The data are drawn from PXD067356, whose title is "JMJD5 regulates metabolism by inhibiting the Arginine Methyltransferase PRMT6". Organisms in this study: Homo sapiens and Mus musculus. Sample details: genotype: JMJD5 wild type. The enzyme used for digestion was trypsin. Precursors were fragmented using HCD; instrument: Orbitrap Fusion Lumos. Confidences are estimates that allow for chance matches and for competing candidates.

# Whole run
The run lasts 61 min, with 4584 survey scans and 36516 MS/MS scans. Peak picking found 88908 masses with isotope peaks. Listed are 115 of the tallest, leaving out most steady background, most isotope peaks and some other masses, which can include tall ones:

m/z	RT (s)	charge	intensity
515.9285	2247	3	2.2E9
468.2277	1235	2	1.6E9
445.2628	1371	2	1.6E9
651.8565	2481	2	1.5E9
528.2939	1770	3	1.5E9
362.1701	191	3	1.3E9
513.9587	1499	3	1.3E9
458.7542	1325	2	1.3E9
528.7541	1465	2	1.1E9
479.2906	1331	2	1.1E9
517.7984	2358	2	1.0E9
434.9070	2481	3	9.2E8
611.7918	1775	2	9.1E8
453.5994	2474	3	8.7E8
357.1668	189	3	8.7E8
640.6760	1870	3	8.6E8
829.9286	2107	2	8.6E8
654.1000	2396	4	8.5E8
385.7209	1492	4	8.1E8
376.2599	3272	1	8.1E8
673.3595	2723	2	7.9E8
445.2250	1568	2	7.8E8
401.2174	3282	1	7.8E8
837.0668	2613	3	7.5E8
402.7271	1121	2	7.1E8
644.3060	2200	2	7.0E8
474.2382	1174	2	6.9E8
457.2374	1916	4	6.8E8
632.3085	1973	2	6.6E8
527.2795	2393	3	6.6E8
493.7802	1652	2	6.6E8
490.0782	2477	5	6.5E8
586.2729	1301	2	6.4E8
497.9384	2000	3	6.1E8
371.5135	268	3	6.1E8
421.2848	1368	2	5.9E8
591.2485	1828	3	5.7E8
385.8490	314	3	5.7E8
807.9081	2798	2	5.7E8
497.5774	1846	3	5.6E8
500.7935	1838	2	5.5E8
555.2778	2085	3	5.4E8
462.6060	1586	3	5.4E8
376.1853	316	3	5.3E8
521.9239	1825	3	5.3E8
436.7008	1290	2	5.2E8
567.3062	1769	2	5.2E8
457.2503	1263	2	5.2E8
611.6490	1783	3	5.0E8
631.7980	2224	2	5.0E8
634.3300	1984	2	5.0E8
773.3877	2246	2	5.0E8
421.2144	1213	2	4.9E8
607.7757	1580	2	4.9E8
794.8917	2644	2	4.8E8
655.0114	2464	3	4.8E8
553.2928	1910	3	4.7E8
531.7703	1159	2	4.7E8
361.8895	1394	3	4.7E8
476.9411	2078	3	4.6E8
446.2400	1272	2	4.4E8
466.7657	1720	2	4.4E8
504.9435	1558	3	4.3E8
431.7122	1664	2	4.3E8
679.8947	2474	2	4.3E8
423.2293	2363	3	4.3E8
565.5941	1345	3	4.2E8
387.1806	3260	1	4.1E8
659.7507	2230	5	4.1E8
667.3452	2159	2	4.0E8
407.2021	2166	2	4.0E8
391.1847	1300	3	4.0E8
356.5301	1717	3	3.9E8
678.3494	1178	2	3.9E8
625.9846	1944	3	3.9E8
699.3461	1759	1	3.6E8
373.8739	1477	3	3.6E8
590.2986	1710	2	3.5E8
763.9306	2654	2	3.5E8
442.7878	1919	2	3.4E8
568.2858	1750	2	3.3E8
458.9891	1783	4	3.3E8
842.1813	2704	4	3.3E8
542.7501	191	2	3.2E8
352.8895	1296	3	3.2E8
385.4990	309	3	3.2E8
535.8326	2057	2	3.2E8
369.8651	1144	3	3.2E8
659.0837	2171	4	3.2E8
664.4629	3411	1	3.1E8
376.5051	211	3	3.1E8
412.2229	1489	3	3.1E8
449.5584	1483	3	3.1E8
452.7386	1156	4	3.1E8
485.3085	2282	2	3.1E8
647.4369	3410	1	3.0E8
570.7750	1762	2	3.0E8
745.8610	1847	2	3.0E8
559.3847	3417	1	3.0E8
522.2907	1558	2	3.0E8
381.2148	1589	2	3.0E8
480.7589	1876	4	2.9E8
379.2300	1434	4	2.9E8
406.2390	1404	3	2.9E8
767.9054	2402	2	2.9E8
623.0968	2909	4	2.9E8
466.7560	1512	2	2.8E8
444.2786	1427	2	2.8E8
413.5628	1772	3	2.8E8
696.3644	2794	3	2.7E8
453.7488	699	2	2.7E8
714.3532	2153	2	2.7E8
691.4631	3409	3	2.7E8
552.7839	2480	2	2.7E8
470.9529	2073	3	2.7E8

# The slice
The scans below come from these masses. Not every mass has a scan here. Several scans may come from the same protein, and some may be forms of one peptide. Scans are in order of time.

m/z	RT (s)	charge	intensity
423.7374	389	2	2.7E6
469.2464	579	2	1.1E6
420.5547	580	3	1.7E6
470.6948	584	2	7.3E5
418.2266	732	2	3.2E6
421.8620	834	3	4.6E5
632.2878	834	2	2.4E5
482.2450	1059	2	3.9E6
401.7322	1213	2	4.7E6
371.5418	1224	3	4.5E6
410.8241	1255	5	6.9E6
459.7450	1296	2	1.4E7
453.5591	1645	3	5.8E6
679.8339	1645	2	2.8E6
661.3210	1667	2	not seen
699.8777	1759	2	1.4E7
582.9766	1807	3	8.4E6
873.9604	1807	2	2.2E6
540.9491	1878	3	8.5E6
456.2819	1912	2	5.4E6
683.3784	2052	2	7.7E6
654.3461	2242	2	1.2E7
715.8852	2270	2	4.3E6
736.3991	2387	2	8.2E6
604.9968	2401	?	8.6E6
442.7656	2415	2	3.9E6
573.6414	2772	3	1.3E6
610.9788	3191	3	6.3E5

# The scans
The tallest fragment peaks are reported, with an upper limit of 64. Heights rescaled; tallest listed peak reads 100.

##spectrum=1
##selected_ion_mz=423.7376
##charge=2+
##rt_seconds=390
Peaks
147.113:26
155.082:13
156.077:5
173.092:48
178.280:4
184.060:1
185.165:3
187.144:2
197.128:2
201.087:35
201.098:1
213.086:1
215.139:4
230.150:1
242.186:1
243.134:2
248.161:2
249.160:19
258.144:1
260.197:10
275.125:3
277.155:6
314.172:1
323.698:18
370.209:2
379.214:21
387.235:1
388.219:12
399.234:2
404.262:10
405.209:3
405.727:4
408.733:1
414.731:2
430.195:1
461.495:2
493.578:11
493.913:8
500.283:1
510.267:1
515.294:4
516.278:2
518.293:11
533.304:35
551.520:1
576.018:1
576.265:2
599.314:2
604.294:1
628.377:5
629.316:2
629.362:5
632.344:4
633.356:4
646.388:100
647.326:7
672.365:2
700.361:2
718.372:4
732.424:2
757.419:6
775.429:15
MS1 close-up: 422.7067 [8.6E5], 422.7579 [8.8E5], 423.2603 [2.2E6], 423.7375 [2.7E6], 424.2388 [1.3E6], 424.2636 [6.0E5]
Shortlist:
1. AELERTK [99%]
Ion assignments:
y1	147.113
y2	248.161
y3	404.262
y4	533.304
y5	646.388
y5(2+)	323.698
y6	775.429
y6(2+)	388.219
b2	201.087
b3	314.172
b5	599.314
b6	700.361
y2-H2O	230.150
y3-NH3	387.235
y4-H2O	515.294
y4-NH3	516.278
y5-H2O	628.377
y5-NH3	629.362
y6-H2O	757.419
y6-H2O(2+)	379.214
a2	173.092
a6	672.365
precursor-H2O(2+)	414.731
int(EL-CO)	215.139
int(EL)	243.134
int(LER)	399.234
int(LERT)	500.283

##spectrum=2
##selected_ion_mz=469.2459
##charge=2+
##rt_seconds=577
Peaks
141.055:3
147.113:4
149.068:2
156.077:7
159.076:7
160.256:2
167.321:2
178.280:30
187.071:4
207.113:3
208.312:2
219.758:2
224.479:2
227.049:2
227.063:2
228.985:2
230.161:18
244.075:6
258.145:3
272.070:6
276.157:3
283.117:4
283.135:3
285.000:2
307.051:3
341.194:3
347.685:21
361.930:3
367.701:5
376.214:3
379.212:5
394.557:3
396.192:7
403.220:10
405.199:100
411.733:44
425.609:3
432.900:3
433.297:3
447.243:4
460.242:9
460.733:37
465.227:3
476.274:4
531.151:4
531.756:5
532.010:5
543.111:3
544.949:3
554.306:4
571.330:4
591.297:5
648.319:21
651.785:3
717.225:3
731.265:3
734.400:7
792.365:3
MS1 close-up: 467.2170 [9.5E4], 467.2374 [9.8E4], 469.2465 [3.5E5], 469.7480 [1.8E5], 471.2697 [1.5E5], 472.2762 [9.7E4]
Shortlist: unknown

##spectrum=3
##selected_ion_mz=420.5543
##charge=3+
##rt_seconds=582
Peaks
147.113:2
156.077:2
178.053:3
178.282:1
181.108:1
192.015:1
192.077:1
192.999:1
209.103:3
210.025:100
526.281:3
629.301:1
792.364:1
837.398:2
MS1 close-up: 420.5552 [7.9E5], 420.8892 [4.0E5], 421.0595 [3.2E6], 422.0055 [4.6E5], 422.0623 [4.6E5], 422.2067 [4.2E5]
Shortlist:
1. AHTRNQEYLK [90%]
Ion assignments:
y1	147.113
y8(2+)	526.281
b2	209.103
b7	837.398
a2	181.108

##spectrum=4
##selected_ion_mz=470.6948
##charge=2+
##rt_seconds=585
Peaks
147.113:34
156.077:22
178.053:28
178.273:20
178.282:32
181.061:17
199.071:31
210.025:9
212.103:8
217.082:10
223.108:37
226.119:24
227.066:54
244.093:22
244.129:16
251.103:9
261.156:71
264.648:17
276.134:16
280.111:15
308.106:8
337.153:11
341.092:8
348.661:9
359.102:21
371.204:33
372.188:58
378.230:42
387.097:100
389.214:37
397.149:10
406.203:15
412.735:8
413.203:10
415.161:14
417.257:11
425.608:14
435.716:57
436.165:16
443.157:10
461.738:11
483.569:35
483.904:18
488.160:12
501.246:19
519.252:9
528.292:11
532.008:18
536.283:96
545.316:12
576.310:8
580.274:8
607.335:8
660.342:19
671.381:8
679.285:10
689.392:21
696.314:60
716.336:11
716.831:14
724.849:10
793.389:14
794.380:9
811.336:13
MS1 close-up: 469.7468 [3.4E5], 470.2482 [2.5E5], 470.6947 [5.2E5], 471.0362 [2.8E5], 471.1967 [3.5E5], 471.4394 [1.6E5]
Shortlist:
1. EDC[+57.0215]FQNK [99%]
Ion assignments:
y1	147.113
y2	261.156
y3	389.214
y4	536.283
y5	696.314
y5(2+)	348.661
y6	811.336
y2-NH3	244.129
y3-H2O	371.204
y3-NH3	372.188
y4-NH3	519.252
y5-NH3	679.285
b2-H2O	227.066
b3-H2O	387.097
a2	217.082
int(FQ)	276.134
int(C[+57.0215]F-CO)	280.111
int(C[+57.0215]F)	308.106
int(C[+57.0215]FQ)	436.165

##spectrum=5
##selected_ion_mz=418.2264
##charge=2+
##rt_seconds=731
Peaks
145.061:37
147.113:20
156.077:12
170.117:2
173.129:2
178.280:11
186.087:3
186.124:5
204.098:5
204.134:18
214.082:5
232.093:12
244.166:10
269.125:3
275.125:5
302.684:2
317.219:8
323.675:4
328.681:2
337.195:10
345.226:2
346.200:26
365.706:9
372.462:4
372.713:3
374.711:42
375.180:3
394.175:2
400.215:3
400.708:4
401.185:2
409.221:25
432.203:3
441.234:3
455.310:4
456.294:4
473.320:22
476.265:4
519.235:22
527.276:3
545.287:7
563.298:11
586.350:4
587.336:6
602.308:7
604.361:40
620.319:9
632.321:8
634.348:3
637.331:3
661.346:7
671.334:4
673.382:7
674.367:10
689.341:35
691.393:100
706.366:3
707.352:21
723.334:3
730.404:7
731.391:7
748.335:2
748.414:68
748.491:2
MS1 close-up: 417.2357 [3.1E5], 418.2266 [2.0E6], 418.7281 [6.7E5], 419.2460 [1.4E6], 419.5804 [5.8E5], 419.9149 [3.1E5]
Shortlist:
1. SGSMRLGK [99%]
Ion assignments:
y1	147.113
y2	204.134
y3	317.219
y4	473.320
y5	604.361
y5(2+)	302.684
y6	691.393
y6(2+)	346.200
y7	748.414
y7(2+)	374.711
b2	145.061
b3	232.093
b5	519.235
b6	632.321
b7	689.341
y2-H2O	186.124
y4-H2O	455.310
y4-NH3	456.294
y5-NH3	587.336
y6-H2O	673.382
y6-NH3	674.367
y6-H2O(2+)	337.195
y7-H2O	730.404
y7-NH3	731.391
y7-H2O(2+)	365.706
b3-H2O	214.082
b7-H2O	671.334
a3	204.098
a7	661.346
precursor-H2O(2+)	409.221
int(SMR)	375.180
int(GSMR)	432.203

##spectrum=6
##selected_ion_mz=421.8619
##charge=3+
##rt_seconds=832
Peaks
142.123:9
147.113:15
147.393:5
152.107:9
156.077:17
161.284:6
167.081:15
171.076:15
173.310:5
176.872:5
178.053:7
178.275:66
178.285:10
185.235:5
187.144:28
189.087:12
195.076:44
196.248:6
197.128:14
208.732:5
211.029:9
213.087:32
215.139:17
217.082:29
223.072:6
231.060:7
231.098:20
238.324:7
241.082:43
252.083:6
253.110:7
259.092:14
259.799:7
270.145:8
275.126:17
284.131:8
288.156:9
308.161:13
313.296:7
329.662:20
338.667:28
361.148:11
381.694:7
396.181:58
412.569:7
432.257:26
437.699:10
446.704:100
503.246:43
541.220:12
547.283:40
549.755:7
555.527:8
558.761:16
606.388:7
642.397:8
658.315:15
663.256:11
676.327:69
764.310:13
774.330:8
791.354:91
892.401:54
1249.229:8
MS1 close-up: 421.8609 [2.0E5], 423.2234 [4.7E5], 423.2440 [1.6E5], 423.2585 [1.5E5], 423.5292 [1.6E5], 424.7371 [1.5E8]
Shortlist:
1. EELTDEDREK [99%]
Ion assignments:
y1	147.113
y3	432.257
y4	547.283
y5	676.327
y5(2+)	338.667
y6	791.354
y6(2+)	396.181
y7	892.401
y7(2+)	446.704
y8(2+)	503.246
b2	259.092
y5-H2O	658.315
y5-H2O(2+)	329.662
y6-NH3	774.330
y7-H2O(2+)	437.699
y9-H2O(2+)	558.761
b2-H2O	241.082
a2	231.098
int(LT-CO)	187.144
int(TD-CO)	189.087
int(LT-H2O)	197.128
int(LT)	215.139
int(TD)	217.082

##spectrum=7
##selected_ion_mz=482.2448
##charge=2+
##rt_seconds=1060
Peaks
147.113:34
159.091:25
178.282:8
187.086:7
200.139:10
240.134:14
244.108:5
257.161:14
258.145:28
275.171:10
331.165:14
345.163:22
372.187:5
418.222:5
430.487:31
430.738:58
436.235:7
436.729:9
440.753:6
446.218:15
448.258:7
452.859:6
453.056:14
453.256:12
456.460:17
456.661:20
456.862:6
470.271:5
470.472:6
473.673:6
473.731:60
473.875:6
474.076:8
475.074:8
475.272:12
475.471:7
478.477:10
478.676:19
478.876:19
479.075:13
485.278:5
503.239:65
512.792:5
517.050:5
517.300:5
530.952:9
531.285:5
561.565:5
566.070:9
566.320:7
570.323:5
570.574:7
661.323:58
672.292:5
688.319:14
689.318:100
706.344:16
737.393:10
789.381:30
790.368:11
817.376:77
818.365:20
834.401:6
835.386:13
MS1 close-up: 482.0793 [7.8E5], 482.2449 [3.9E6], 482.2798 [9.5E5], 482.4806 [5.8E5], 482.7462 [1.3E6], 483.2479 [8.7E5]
Shortlist:
1. RGTMGWQK [95%]
Ion assignments:
y1	147.113
y2	275.171
b4	446.218
b5	503.239
b6	689.318
b6(2+)	345.163
b7	817.376
y2-H2O	257.161
y2-NH3	258.145
b6-NH3	672.292
a4	418.222
a6	661.323
a7	789.381
precursor-NH3(2+)	473.731
int(GW)	244.108
imm W	159.091

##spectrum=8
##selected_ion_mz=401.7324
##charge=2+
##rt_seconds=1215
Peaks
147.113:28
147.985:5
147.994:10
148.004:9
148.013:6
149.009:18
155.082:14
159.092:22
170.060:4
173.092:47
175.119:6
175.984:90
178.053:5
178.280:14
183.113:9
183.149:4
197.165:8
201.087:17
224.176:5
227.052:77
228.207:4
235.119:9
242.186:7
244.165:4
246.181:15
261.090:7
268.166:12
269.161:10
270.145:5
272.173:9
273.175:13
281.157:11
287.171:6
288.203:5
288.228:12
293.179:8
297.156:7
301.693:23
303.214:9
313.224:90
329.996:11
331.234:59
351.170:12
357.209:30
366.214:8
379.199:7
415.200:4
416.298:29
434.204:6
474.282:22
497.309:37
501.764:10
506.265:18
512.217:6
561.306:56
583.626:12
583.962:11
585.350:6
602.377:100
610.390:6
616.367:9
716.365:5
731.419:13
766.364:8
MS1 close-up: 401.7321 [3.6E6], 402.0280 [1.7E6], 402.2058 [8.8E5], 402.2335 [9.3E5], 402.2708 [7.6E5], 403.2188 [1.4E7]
Shortlist: unknown

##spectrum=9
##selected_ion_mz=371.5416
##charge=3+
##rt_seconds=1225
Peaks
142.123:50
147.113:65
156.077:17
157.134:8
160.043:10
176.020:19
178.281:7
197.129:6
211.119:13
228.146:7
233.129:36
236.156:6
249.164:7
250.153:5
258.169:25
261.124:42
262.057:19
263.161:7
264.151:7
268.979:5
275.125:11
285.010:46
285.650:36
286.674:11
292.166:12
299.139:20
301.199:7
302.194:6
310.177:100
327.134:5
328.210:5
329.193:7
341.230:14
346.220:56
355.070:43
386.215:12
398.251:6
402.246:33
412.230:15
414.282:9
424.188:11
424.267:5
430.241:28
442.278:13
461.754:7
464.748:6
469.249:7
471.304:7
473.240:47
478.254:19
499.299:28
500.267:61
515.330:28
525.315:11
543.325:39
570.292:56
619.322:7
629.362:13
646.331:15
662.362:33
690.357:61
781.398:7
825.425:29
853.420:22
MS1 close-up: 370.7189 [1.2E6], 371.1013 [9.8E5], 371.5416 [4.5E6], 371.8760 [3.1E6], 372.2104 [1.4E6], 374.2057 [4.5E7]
Shortlist:
1. LARTTPYYK [99%]
Ion assignments:
y1	147.113
y2	310.177
y3	473.240
y4	570.292
y4(2+)	285.650
y7(2+)	464.748
y8(2+)	500.267
b3	341.230
b4	442.278
b5	543.325
y2-H2O	292.166
b4-H2O	424.267
b5-H2O	525.315
b5-H2O(2+)	263.161
a2	157.134
a4	414.282
a5	515.330
int(ART)	329.193
int(PYY)	424.188
int(ARTT)	430.241

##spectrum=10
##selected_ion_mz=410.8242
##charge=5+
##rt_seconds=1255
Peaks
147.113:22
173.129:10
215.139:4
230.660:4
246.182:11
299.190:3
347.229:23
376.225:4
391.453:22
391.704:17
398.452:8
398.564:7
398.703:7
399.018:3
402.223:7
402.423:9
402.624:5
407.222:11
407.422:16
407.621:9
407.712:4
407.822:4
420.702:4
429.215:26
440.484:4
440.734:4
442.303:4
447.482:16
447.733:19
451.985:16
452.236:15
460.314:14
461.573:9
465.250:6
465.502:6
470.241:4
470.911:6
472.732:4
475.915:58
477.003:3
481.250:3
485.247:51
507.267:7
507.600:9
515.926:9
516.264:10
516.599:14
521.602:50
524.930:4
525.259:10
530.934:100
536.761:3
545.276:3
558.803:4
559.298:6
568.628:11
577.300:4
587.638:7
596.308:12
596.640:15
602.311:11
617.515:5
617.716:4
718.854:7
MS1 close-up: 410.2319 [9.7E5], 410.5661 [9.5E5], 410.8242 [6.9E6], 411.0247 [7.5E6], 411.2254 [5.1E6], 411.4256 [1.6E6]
Shortlist:
1. [+43.0058]-RAVSREDSQRPGAHLTVK [75%]
2. another sequence or form [25%]
Ion assignments:
y1	147.113
y2	246.182
y3	347.229
y4	460.314
y4(2+)	230.660
y5(2+)	299.190
y11(3+)	398.564
b7(2+)	429.215
b8(2+)	472.732
b9(2+)	536.761
b12(3+)	461.573
b13(3+)	485.247
b14(3+)	530.934
b15(3+)	568.628
b16(3+)	602.311
y4-H2O	442.303
b7-NH3(2+)	420.702
b13-NH3(2+)	718.854
precursor-H2O(5+)	407.222
precursor-NH3(5+)	407.422
int(LT)	215.139
precursor-NH3(5+) 13C	407.621
precursor-NH3(5+) 13C2	407.822

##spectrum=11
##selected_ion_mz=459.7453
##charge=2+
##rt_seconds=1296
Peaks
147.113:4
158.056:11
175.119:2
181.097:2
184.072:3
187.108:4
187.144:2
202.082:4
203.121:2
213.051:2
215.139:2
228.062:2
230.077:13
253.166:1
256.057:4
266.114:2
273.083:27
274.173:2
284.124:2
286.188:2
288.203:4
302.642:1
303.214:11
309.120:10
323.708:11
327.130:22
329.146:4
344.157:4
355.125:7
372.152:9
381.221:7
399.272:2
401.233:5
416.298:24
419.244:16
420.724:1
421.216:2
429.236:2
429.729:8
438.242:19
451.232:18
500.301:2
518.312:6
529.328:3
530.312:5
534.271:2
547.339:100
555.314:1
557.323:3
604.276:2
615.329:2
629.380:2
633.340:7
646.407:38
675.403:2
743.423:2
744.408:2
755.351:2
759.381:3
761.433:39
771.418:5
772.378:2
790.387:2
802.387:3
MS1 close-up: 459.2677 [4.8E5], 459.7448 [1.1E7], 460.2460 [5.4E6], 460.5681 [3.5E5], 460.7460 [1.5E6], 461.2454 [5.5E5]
Shortlist:
1. [+43.0058]-NDVMIRK [85%]
2. another sequence or form [15%]
Ion assignments:
y1	147.113
y2	303.214
y3	416.298
y4	547.339
y4(2+)	274.173
y5	646.407
y5(2+)	323.708
y6	761.433
y6(2+)	381.221
b1	158.056
b2	273.083
b3	372.152
b6	772.378
y2-NH3	286.188
y3-NH3	399.272
y4-H2O	529.328
y4-NH3	530.312
y5-NH3	629.380
y6-H2O	743.423
y6-NH3	744.408
b2-NH3	256.057
b3-NH3	355.125
b6-NH3	755.351
a3	344.157
precursor-NH3(2+)	451.232
int(MIR)	401.233
int(VMIR)	500.301

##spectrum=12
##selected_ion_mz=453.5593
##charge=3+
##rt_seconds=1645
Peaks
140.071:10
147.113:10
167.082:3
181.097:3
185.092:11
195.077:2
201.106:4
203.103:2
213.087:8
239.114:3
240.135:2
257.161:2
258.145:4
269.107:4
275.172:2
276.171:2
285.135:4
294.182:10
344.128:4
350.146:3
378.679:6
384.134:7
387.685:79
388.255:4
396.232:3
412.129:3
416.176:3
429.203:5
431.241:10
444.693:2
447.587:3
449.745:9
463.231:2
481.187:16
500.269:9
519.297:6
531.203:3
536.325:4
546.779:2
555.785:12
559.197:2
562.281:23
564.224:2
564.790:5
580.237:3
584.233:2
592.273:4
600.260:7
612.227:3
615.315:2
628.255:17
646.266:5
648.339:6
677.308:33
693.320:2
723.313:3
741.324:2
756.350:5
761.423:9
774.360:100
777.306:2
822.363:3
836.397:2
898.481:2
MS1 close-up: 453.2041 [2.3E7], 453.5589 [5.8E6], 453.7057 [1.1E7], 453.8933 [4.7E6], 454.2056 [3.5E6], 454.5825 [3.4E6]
Shortlist:
1. ETETHLEMLQK [99%]
Ion assignments:
y1	147.113
y2	275.172
y3	388.255
y4	519.297
y5	648.339
y6	761.423
y7	898.481
y7(2+)	449.745
y8(2+)	500.269
y9(2+)	564.790
y10(2+)	615.315
y2-H2O	257.161
y2-NH3	258.145
y9-H2O(2+)	555.785
b2-H2O	213.087
b5-H2O	580.237
b6-H2O	693.320
b7-H2O	822.363
a2	203.103
Probably mixed in: MPDMHFK [z=2] - y2 294.182, b3 344.128, y3 431.241, y4 562.281, b5 612.227, y5 677.308, y6 774.360

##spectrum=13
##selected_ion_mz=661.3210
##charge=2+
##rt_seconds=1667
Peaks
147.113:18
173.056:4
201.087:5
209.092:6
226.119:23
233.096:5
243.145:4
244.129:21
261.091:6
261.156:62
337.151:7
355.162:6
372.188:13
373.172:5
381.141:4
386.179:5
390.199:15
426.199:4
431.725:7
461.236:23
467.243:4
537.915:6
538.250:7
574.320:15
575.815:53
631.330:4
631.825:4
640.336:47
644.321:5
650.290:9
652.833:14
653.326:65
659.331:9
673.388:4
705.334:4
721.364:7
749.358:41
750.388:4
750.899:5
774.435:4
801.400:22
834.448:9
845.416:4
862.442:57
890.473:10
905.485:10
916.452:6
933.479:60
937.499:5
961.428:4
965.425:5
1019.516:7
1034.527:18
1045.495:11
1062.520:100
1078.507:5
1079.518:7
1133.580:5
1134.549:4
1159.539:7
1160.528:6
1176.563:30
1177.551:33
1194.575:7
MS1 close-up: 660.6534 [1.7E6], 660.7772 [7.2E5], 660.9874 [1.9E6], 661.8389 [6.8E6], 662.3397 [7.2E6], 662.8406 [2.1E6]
Shortlist:
1. DKLDLSEC[+57.0215]VDK [90%]
Ion assignments:
y1	147.113
y8	965.425
y9	1078.507
b2	244.129
b7	801.400
b8	961.428
b2-H2O	226.119

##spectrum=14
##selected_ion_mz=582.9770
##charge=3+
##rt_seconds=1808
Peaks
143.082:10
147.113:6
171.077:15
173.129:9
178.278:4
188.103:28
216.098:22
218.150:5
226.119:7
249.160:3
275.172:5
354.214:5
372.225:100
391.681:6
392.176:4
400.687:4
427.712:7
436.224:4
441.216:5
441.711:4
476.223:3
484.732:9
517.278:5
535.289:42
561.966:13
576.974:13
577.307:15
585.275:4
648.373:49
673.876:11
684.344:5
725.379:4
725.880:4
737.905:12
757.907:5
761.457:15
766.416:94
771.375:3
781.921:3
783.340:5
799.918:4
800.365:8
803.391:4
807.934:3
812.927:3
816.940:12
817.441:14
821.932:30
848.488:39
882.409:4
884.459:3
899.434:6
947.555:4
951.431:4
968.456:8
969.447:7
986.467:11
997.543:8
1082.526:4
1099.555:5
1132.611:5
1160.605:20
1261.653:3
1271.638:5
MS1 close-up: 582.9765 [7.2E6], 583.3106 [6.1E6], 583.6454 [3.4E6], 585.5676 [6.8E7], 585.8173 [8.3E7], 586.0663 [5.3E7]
Shortlist:
1. NTGQNREVSILYPGAK [99%]
Ion assignments:
y1	147.113
y2	218.150
y3	275.172
y4	372.225
y5	535.289
y6	648.373
y7	761.457
y8	848.488
y9	947.555
y12(2+)	673.876
y13(2+)	737.905
y14(2+)	766.416
y15(2+)	816.940
b2	216.098
b7	800.365
b7(2+)	400.687
b8	899.434
b9	986.467
b10	1099.555
y4-H2O	354.214
y14-NH3(2+)	757.907
y15-H2O(2+)	807.934
b7-NH3	783.340
b7-H2O(2+)	391.681
b7-NH3(2+)	392.176
b8-NH3	882.409
b8-H2O(2+)	441.216
b8-NH3(2+)	441.711
b9-H2O	968.456
b9-NH3	969.447
b9-H2O(2+)	484.732
b10-NH3	1082.526
a2	188.103
precursor-H2O(3+)	576.974
precursor-NH3(3+)	577.307
int(PGA)	226.119
y15(2+) 13C	817.441

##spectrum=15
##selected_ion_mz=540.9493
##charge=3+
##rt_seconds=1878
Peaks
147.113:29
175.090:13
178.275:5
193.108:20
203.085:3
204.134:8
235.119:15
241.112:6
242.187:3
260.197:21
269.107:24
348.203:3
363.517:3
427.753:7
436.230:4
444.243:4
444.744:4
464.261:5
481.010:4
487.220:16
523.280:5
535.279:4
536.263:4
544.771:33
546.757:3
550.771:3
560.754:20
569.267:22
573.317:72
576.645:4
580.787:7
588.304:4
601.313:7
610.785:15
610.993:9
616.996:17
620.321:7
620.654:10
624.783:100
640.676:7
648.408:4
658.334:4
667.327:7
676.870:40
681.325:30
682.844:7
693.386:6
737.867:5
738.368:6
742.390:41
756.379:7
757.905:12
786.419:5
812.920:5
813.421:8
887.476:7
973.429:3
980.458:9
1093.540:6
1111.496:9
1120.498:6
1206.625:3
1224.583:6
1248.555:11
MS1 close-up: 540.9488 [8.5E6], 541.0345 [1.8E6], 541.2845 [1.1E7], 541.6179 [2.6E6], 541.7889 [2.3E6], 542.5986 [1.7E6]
Shortlist:
1. HMGYRQAEFQILK [99%]
Ion assignments:
y1	147.113
y2	260.197
y5	648.408
y11(2+)	676.870
y12(2+)	742.390
b2	269.107
b8	973.429
b8(2+)	487.220
b9	1120.498
b9(2+)	560.754
b10	1248.555
b10(2+)	624.783
b11(2+)	681.325
b12(2+)	737.867
y2-H2O	242.187
a2	241.112
precursor-NH3(3+)	535.279
b12(2+) 13C	738.368

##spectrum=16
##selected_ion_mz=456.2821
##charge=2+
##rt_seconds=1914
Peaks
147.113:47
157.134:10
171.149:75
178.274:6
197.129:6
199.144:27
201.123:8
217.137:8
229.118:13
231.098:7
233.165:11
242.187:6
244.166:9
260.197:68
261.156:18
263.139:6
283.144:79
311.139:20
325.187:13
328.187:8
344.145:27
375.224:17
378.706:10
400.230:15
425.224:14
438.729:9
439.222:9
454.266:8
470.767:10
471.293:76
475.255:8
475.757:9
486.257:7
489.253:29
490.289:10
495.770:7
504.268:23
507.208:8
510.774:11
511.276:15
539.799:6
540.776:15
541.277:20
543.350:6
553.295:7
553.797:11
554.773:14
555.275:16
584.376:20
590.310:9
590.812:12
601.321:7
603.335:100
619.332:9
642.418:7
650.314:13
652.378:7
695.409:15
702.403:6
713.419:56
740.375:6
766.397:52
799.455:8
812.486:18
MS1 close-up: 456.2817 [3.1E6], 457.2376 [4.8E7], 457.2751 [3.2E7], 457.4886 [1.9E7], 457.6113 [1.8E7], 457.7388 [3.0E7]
Shortlist:
1. VVELPLNK [99%]
Ion assignments:
y1	147.113
y2	261.156
y4	471.293
y5	584.376
y6	713.419
y7	812.486
b2	199.144
b3	328.187
y4-NH3	454.266
y6-H2O	695.409
a2	171.149
int(PLN)	325.187

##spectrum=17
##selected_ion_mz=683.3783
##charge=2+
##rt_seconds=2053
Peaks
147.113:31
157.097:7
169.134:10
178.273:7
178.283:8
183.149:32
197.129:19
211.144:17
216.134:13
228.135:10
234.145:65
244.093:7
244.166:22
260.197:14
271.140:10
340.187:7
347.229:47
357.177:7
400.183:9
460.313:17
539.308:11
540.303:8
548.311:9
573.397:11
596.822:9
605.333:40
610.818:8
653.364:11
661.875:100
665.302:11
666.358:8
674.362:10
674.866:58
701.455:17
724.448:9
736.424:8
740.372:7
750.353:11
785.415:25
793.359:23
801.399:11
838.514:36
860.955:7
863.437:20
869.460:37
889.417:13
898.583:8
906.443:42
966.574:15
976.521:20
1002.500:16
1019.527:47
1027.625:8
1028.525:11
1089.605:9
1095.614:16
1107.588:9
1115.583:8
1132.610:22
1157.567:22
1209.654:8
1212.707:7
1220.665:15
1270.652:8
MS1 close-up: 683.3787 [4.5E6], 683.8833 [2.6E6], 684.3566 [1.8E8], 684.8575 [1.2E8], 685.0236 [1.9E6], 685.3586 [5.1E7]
Shortlist:
1. [+43.0058]-LNEQHQLILSK [90%]
Ion assignments:
y1	147.113
y2	234.145
y3	347.229
y4	460.313
y5	573.397
y6	701.455
y7	838.514
y8	966.574
y9	1095.614
y9(2+)	548.311
y10	1209.654
y10(2+)	605.333
b1	157.097
b2	271.140
b3	400.183
b5	665.302
b6	793.359
b7	906.443
b8	1019.527
b9	1132.610
y2-H2O	216.134
y9-H2O(2+)	539.308
y10-NH3(2+)	596.822
b7-NH3	889.417
b8-NH3	1002.500
b9-NH3	1115.583
precursor-NH3(2+)	674.866
int(NE)	244.093

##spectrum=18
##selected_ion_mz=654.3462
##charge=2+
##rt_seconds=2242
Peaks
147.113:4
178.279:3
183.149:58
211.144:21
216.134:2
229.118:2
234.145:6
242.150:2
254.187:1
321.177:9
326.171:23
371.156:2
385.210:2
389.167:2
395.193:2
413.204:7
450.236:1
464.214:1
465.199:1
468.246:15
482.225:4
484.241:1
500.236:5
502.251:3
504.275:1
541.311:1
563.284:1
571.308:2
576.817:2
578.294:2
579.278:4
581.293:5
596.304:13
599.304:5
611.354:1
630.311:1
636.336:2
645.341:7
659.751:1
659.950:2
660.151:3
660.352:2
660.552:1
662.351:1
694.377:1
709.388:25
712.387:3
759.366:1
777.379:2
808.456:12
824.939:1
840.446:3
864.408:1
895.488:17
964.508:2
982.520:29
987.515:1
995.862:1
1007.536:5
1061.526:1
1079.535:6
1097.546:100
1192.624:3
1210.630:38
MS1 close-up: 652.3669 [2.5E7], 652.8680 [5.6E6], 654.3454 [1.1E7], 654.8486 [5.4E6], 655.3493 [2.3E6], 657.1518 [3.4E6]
Shortlist:
1. PLDSSVLQFSSK [99%]
Ion assignments:
y1	147.113
y2	234.145
y3	321.177
y4	468.246
y5	596.304
y6	709.388
y7	808.456
y8	895.488
y9	982.520
y10	1097.546
y11	1210.630
b2	211.144
b3	326.171
b4	413.204
b5	500.236
b6	599.304
b7	712.387
b8	840.446
b9	987.515
y2-H2O	216.134
y4-H2O	450.236
y5-H2O	578.294
y5-NH3	579.278
y9-H2O	964.508
y10-H2O	1079.535
y11-H2O	1192.624
b4-H2O	395.193
b5-H2O	482.225
b6-H2O	581.293
b7-H2O	694.377
a2	183.149
a4	385.210
a6	571.308
precursor-H2O(2+)	645.341
int(LD)	229.118
int(LQ)	242.150
int(DSSV)	389.167

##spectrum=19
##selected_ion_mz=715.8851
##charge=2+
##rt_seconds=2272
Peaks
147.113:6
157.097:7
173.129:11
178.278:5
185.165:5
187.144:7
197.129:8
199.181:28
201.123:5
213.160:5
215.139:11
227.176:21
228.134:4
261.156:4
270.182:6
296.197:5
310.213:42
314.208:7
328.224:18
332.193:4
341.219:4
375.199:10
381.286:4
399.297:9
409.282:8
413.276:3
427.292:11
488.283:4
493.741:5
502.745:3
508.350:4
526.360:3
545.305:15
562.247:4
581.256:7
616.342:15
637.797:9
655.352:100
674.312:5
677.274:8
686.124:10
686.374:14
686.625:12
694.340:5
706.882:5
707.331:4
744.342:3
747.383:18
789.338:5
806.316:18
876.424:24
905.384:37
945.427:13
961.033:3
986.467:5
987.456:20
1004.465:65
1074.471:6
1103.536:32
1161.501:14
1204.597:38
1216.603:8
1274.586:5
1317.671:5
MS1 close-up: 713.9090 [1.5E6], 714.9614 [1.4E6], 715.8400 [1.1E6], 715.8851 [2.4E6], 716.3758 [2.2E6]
Shortlist:
1. ILTVQEMAGLNNK [99%]
Ion assignments:
y1	147.113
y2	261.156
y3	375.199
y4	488.283
y5	545.305
y6	616.342
y7	747.383
y8	876.424
y9(2+)	502.745
y11	1204.597
b2	227.176
b3	328.224
b4	427.292
y9-H2O	986.467
y9-NH3	987.456
y9-H2O(2+)	493.741
b3-H2O	310.213
b4-H2O	409.282
a2	199.181
a4	399.297
precursor-H2O(2+)	706.882
int(TV-CO)	173.129
int(LT-CO)	187.144
int(LT-H2O)	197.129
int(TV)	201.123
int(LT)	215.139
int(VQ)	228.134
int(LTV-H2O)	296.197
int(LTV)	314.208

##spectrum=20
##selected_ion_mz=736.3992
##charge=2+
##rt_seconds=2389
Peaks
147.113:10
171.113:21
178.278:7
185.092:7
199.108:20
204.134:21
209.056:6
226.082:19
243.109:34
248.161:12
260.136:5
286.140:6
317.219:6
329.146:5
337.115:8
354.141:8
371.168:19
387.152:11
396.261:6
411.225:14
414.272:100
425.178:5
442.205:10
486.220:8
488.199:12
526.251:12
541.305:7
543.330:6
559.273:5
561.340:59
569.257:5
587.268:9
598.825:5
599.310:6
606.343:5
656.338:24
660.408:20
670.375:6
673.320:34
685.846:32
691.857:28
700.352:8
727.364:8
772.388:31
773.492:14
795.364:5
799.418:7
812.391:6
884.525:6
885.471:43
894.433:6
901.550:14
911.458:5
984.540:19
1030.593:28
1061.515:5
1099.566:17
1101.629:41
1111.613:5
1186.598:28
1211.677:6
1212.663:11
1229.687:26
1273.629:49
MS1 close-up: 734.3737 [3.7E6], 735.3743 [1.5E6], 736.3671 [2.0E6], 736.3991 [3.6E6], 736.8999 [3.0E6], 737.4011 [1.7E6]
Shortlist:
1. NQQAEQLVFPLGK [99%]
Ion assignments:
y1	147.113
y2	204.134
y3	317.219
y4	414.272
y5	561.340
y6	660.408
y7	773.492
y8	901.550
y9	1030.593
y10	1101.629
y11	1229.687
b2	243.109
b3	371.168
b4	442.205
b7	812.391
b8	911.458
y4-H2O	396.261
y8-NH3	884.525
y11-H2O	1211.677
y11-NH3	1212.663
y11-H2O(2+)	606.343
y12-H2O(2+)	670.375
b2-NH3	226.082
b3-NH3	354.141
b4-NH3	425.178
b7-NH3	795.364
b8-NH3	894.433
int(LG)	171.113
int(QAE)	329.146
Probably mixed in: TPSSDVLVFDYTK [z=2] - b2 199.108, y2 248.161, b3 286.140, y3 411.225, b5 488.199, y4 526.251, b6 587.268, y5 673.320, b7 700.352, y6 772.388, b8 799.418, y7 885.471, y8 984.540, b10 1061.515, y9 1099.566, y10 1186.598, y11 1273.629

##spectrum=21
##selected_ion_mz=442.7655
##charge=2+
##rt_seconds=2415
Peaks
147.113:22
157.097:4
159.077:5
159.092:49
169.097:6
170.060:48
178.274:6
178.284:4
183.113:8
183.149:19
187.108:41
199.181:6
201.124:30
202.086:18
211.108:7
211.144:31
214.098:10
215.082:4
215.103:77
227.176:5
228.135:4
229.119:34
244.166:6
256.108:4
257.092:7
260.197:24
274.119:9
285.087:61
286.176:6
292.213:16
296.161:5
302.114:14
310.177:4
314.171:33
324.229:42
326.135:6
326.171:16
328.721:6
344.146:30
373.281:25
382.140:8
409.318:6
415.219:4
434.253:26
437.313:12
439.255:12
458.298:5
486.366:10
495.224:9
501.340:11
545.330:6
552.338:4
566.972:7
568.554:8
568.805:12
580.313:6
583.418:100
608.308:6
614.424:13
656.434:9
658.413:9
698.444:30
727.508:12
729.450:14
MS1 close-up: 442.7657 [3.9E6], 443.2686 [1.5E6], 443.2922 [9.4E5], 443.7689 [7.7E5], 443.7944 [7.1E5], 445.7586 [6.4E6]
Shortlist:
1. WDPIILK [99%]
Ion assignments:
y1	147.113
y2	260.197
y3	373.281
y4	486.366
y5	583.418
y5(2+)	292.213
y6	698.444
b2	302.114
a2	274.119
precursor-NH3(2+)	434.253
int(PII)	324.229
int(DPI)	326.171
int(PIIL)	437.313
int(DPII)	439.255
imm W	159.092

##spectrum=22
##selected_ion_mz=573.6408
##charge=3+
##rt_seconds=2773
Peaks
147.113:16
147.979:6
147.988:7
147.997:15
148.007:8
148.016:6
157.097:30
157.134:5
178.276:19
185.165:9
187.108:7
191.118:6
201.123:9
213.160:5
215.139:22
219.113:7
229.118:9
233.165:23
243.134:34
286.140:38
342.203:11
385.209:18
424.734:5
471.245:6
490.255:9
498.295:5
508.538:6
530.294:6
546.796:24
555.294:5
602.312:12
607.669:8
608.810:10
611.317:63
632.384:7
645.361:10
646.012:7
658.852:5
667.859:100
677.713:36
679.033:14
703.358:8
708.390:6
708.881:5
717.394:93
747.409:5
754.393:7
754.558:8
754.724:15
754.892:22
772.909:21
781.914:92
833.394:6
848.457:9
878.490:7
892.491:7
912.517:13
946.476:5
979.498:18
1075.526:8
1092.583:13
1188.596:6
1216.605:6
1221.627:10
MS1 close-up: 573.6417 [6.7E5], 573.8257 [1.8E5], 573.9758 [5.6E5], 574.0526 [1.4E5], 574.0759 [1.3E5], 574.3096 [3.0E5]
Shortlist:
1. [+43.0058]-IEVIEIMTDRGSGKK [85%]
2. another sequence or form [15%]
Ion assignments:
y1	147.113
y6	632.384
y7	747.409
y8	848.457
y8(2+)	424.734
y9	979.498
y9(2+)	490.255
y10	1092.583
y10(2+)	546.796
y11	1221.627
y11(2+)	611.317
y12(2+)	667.859
y13(2+)	717.394
y14(2+)	781.914
b1	157.097
b2	286.140
b3	385.209
b4	498.295
y11-H2O(2+)	602.312
y12-H2O(2+)	658.852
y13-H2O(2+)	708.390
y13-NH3(2+)	708.881
y14-H2O(2+)	772.909
int(VI-CO)	185.165
int(EV-CO)	201.123
int(VI)	213.160
int(IE-CO)	215.139
int(EV)	229.118
int(IE)	243.134
int(EVI)	342.203
int(EVIE)	471.245

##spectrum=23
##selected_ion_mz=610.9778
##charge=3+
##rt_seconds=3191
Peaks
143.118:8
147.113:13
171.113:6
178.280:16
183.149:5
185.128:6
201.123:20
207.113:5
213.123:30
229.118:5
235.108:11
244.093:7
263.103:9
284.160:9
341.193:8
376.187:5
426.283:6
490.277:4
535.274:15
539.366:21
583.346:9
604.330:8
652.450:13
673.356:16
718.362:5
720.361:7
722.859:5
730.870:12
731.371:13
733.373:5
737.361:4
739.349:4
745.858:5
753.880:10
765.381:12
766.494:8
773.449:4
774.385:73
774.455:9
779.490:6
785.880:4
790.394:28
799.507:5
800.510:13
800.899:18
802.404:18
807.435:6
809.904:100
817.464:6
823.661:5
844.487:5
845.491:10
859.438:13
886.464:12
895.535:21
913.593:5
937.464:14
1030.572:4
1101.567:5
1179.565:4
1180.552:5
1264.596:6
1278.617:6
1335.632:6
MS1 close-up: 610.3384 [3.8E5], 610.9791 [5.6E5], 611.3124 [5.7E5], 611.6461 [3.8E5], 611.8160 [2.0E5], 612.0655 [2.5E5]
Shortlist:
1. [+42.0106]-AVASDFYLRYYVGHK [99%]
Ion assignments:
y1	147.113
y3	341.193
y10(2+)	673.356
y11(2+)	730.870
y13(2+)	809.904
y14(2+)	859.438
b2	213.123
b3	284.160
b13(2+)	774.385
y13-H2O(2+)	800.899
b12-NH3(2+)	737.361
b13-H2O(2+)	765.381
a2	185.128
int(VA-CO)	143.118
int(VA)	171.113
Probably mixed in: DFLAGGVAAAISK [z=2] - b2 263.103, b3 376.187, b8 731.371, y9 773.449, b9 802.404, y10 844.487

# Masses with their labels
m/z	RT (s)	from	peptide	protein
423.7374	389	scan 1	AELERTK	MORC4
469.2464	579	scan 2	no label	-
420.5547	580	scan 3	AHTRNQEYLK	KIZ
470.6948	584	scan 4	EDC[+57.0215]FQNK	UTP14C
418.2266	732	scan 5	SGSMRLGK	MORC4 (or a close relative)
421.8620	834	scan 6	EELTDEDREK	KIZ
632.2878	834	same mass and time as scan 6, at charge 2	EELTDEDREK	KIZ
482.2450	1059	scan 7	RGTMGWQK	AFF3
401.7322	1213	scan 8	no label	-
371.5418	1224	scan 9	LARTTPYYK	RBM22
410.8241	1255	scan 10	[+43.0058]-RAVSREDSQRPGAHLTVK (uncertain)	HNRNPA1 (or a close relative), if the peptide is right
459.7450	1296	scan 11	[+43.0058]-NDVMIRK	MAGOHB (or a close relative)
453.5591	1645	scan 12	ETETHLEMLQK	MORC4
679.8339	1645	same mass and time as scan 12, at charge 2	ETETHLEMLQK	MORC4
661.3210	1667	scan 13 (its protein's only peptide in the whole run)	DKLDLSEC[+57.0215]VDK	ANKRD12 (rests on one peptide)
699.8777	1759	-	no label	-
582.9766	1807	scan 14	NTGQNREVSILYPGAK	MORC4
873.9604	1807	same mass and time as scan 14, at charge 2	NTGQNREVSILYPGAK	MORC4
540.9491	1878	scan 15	HMGYRQAEFQILK	MORC4
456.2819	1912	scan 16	VVELPLNK	UTP14C
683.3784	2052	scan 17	[+43.0058]-LNEQHQLILSK	SMAP1
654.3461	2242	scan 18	PLDSSVLQFSSK	MORC4
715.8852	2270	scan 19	ILTVQEMAGLNNK	MORC4
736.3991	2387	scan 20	NQQAEQLVFPLGK	UTP14C
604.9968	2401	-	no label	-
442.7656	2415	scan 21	WDPIILK	UTP14C
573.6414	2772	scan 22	[+43.0058]-IEVIEIMTDRGSGKK	HNRNPA1 (or a close relative)
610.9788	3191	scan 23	[+42.0106]-AVASDFYLRYYVGHK	MAGOHB

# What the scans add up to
- Scans 1, 5, 12, 14, 15, 18 and 19: 7 peptides of MORC family CW-type zinc finger protein 4 (MORC4, Q8TE76). These scans cover residues 127-134, 511-523, 552-563, 635-650, 831-850 and 862-872 of its 937 residues. 1 of the peptides could also come from a close relative.
- Scans 3 and 6: 2 peptides of Centrosomal protein kizuna (KIZ, Q2M2Z5). These scans cover residues 73-82 and 126-135 of its 673 residues.
- Scans 4, 16, 20 and 21: 4 peptides of U3 small nucleolar RNA-associated protein 14 homolog C (UTP14C, Q5TAP6). These scans cover residues 114-121, 143-162 and 518-524 of its 766 residues.
- Scans 11 and 23: 2 peptides of Protein mago nashi homolog 2 (MAGOHB, Q96A72). These scans cover residues 2-16 and 44-50 of its 148 residues. 1 of the peptides could also come from a close relative.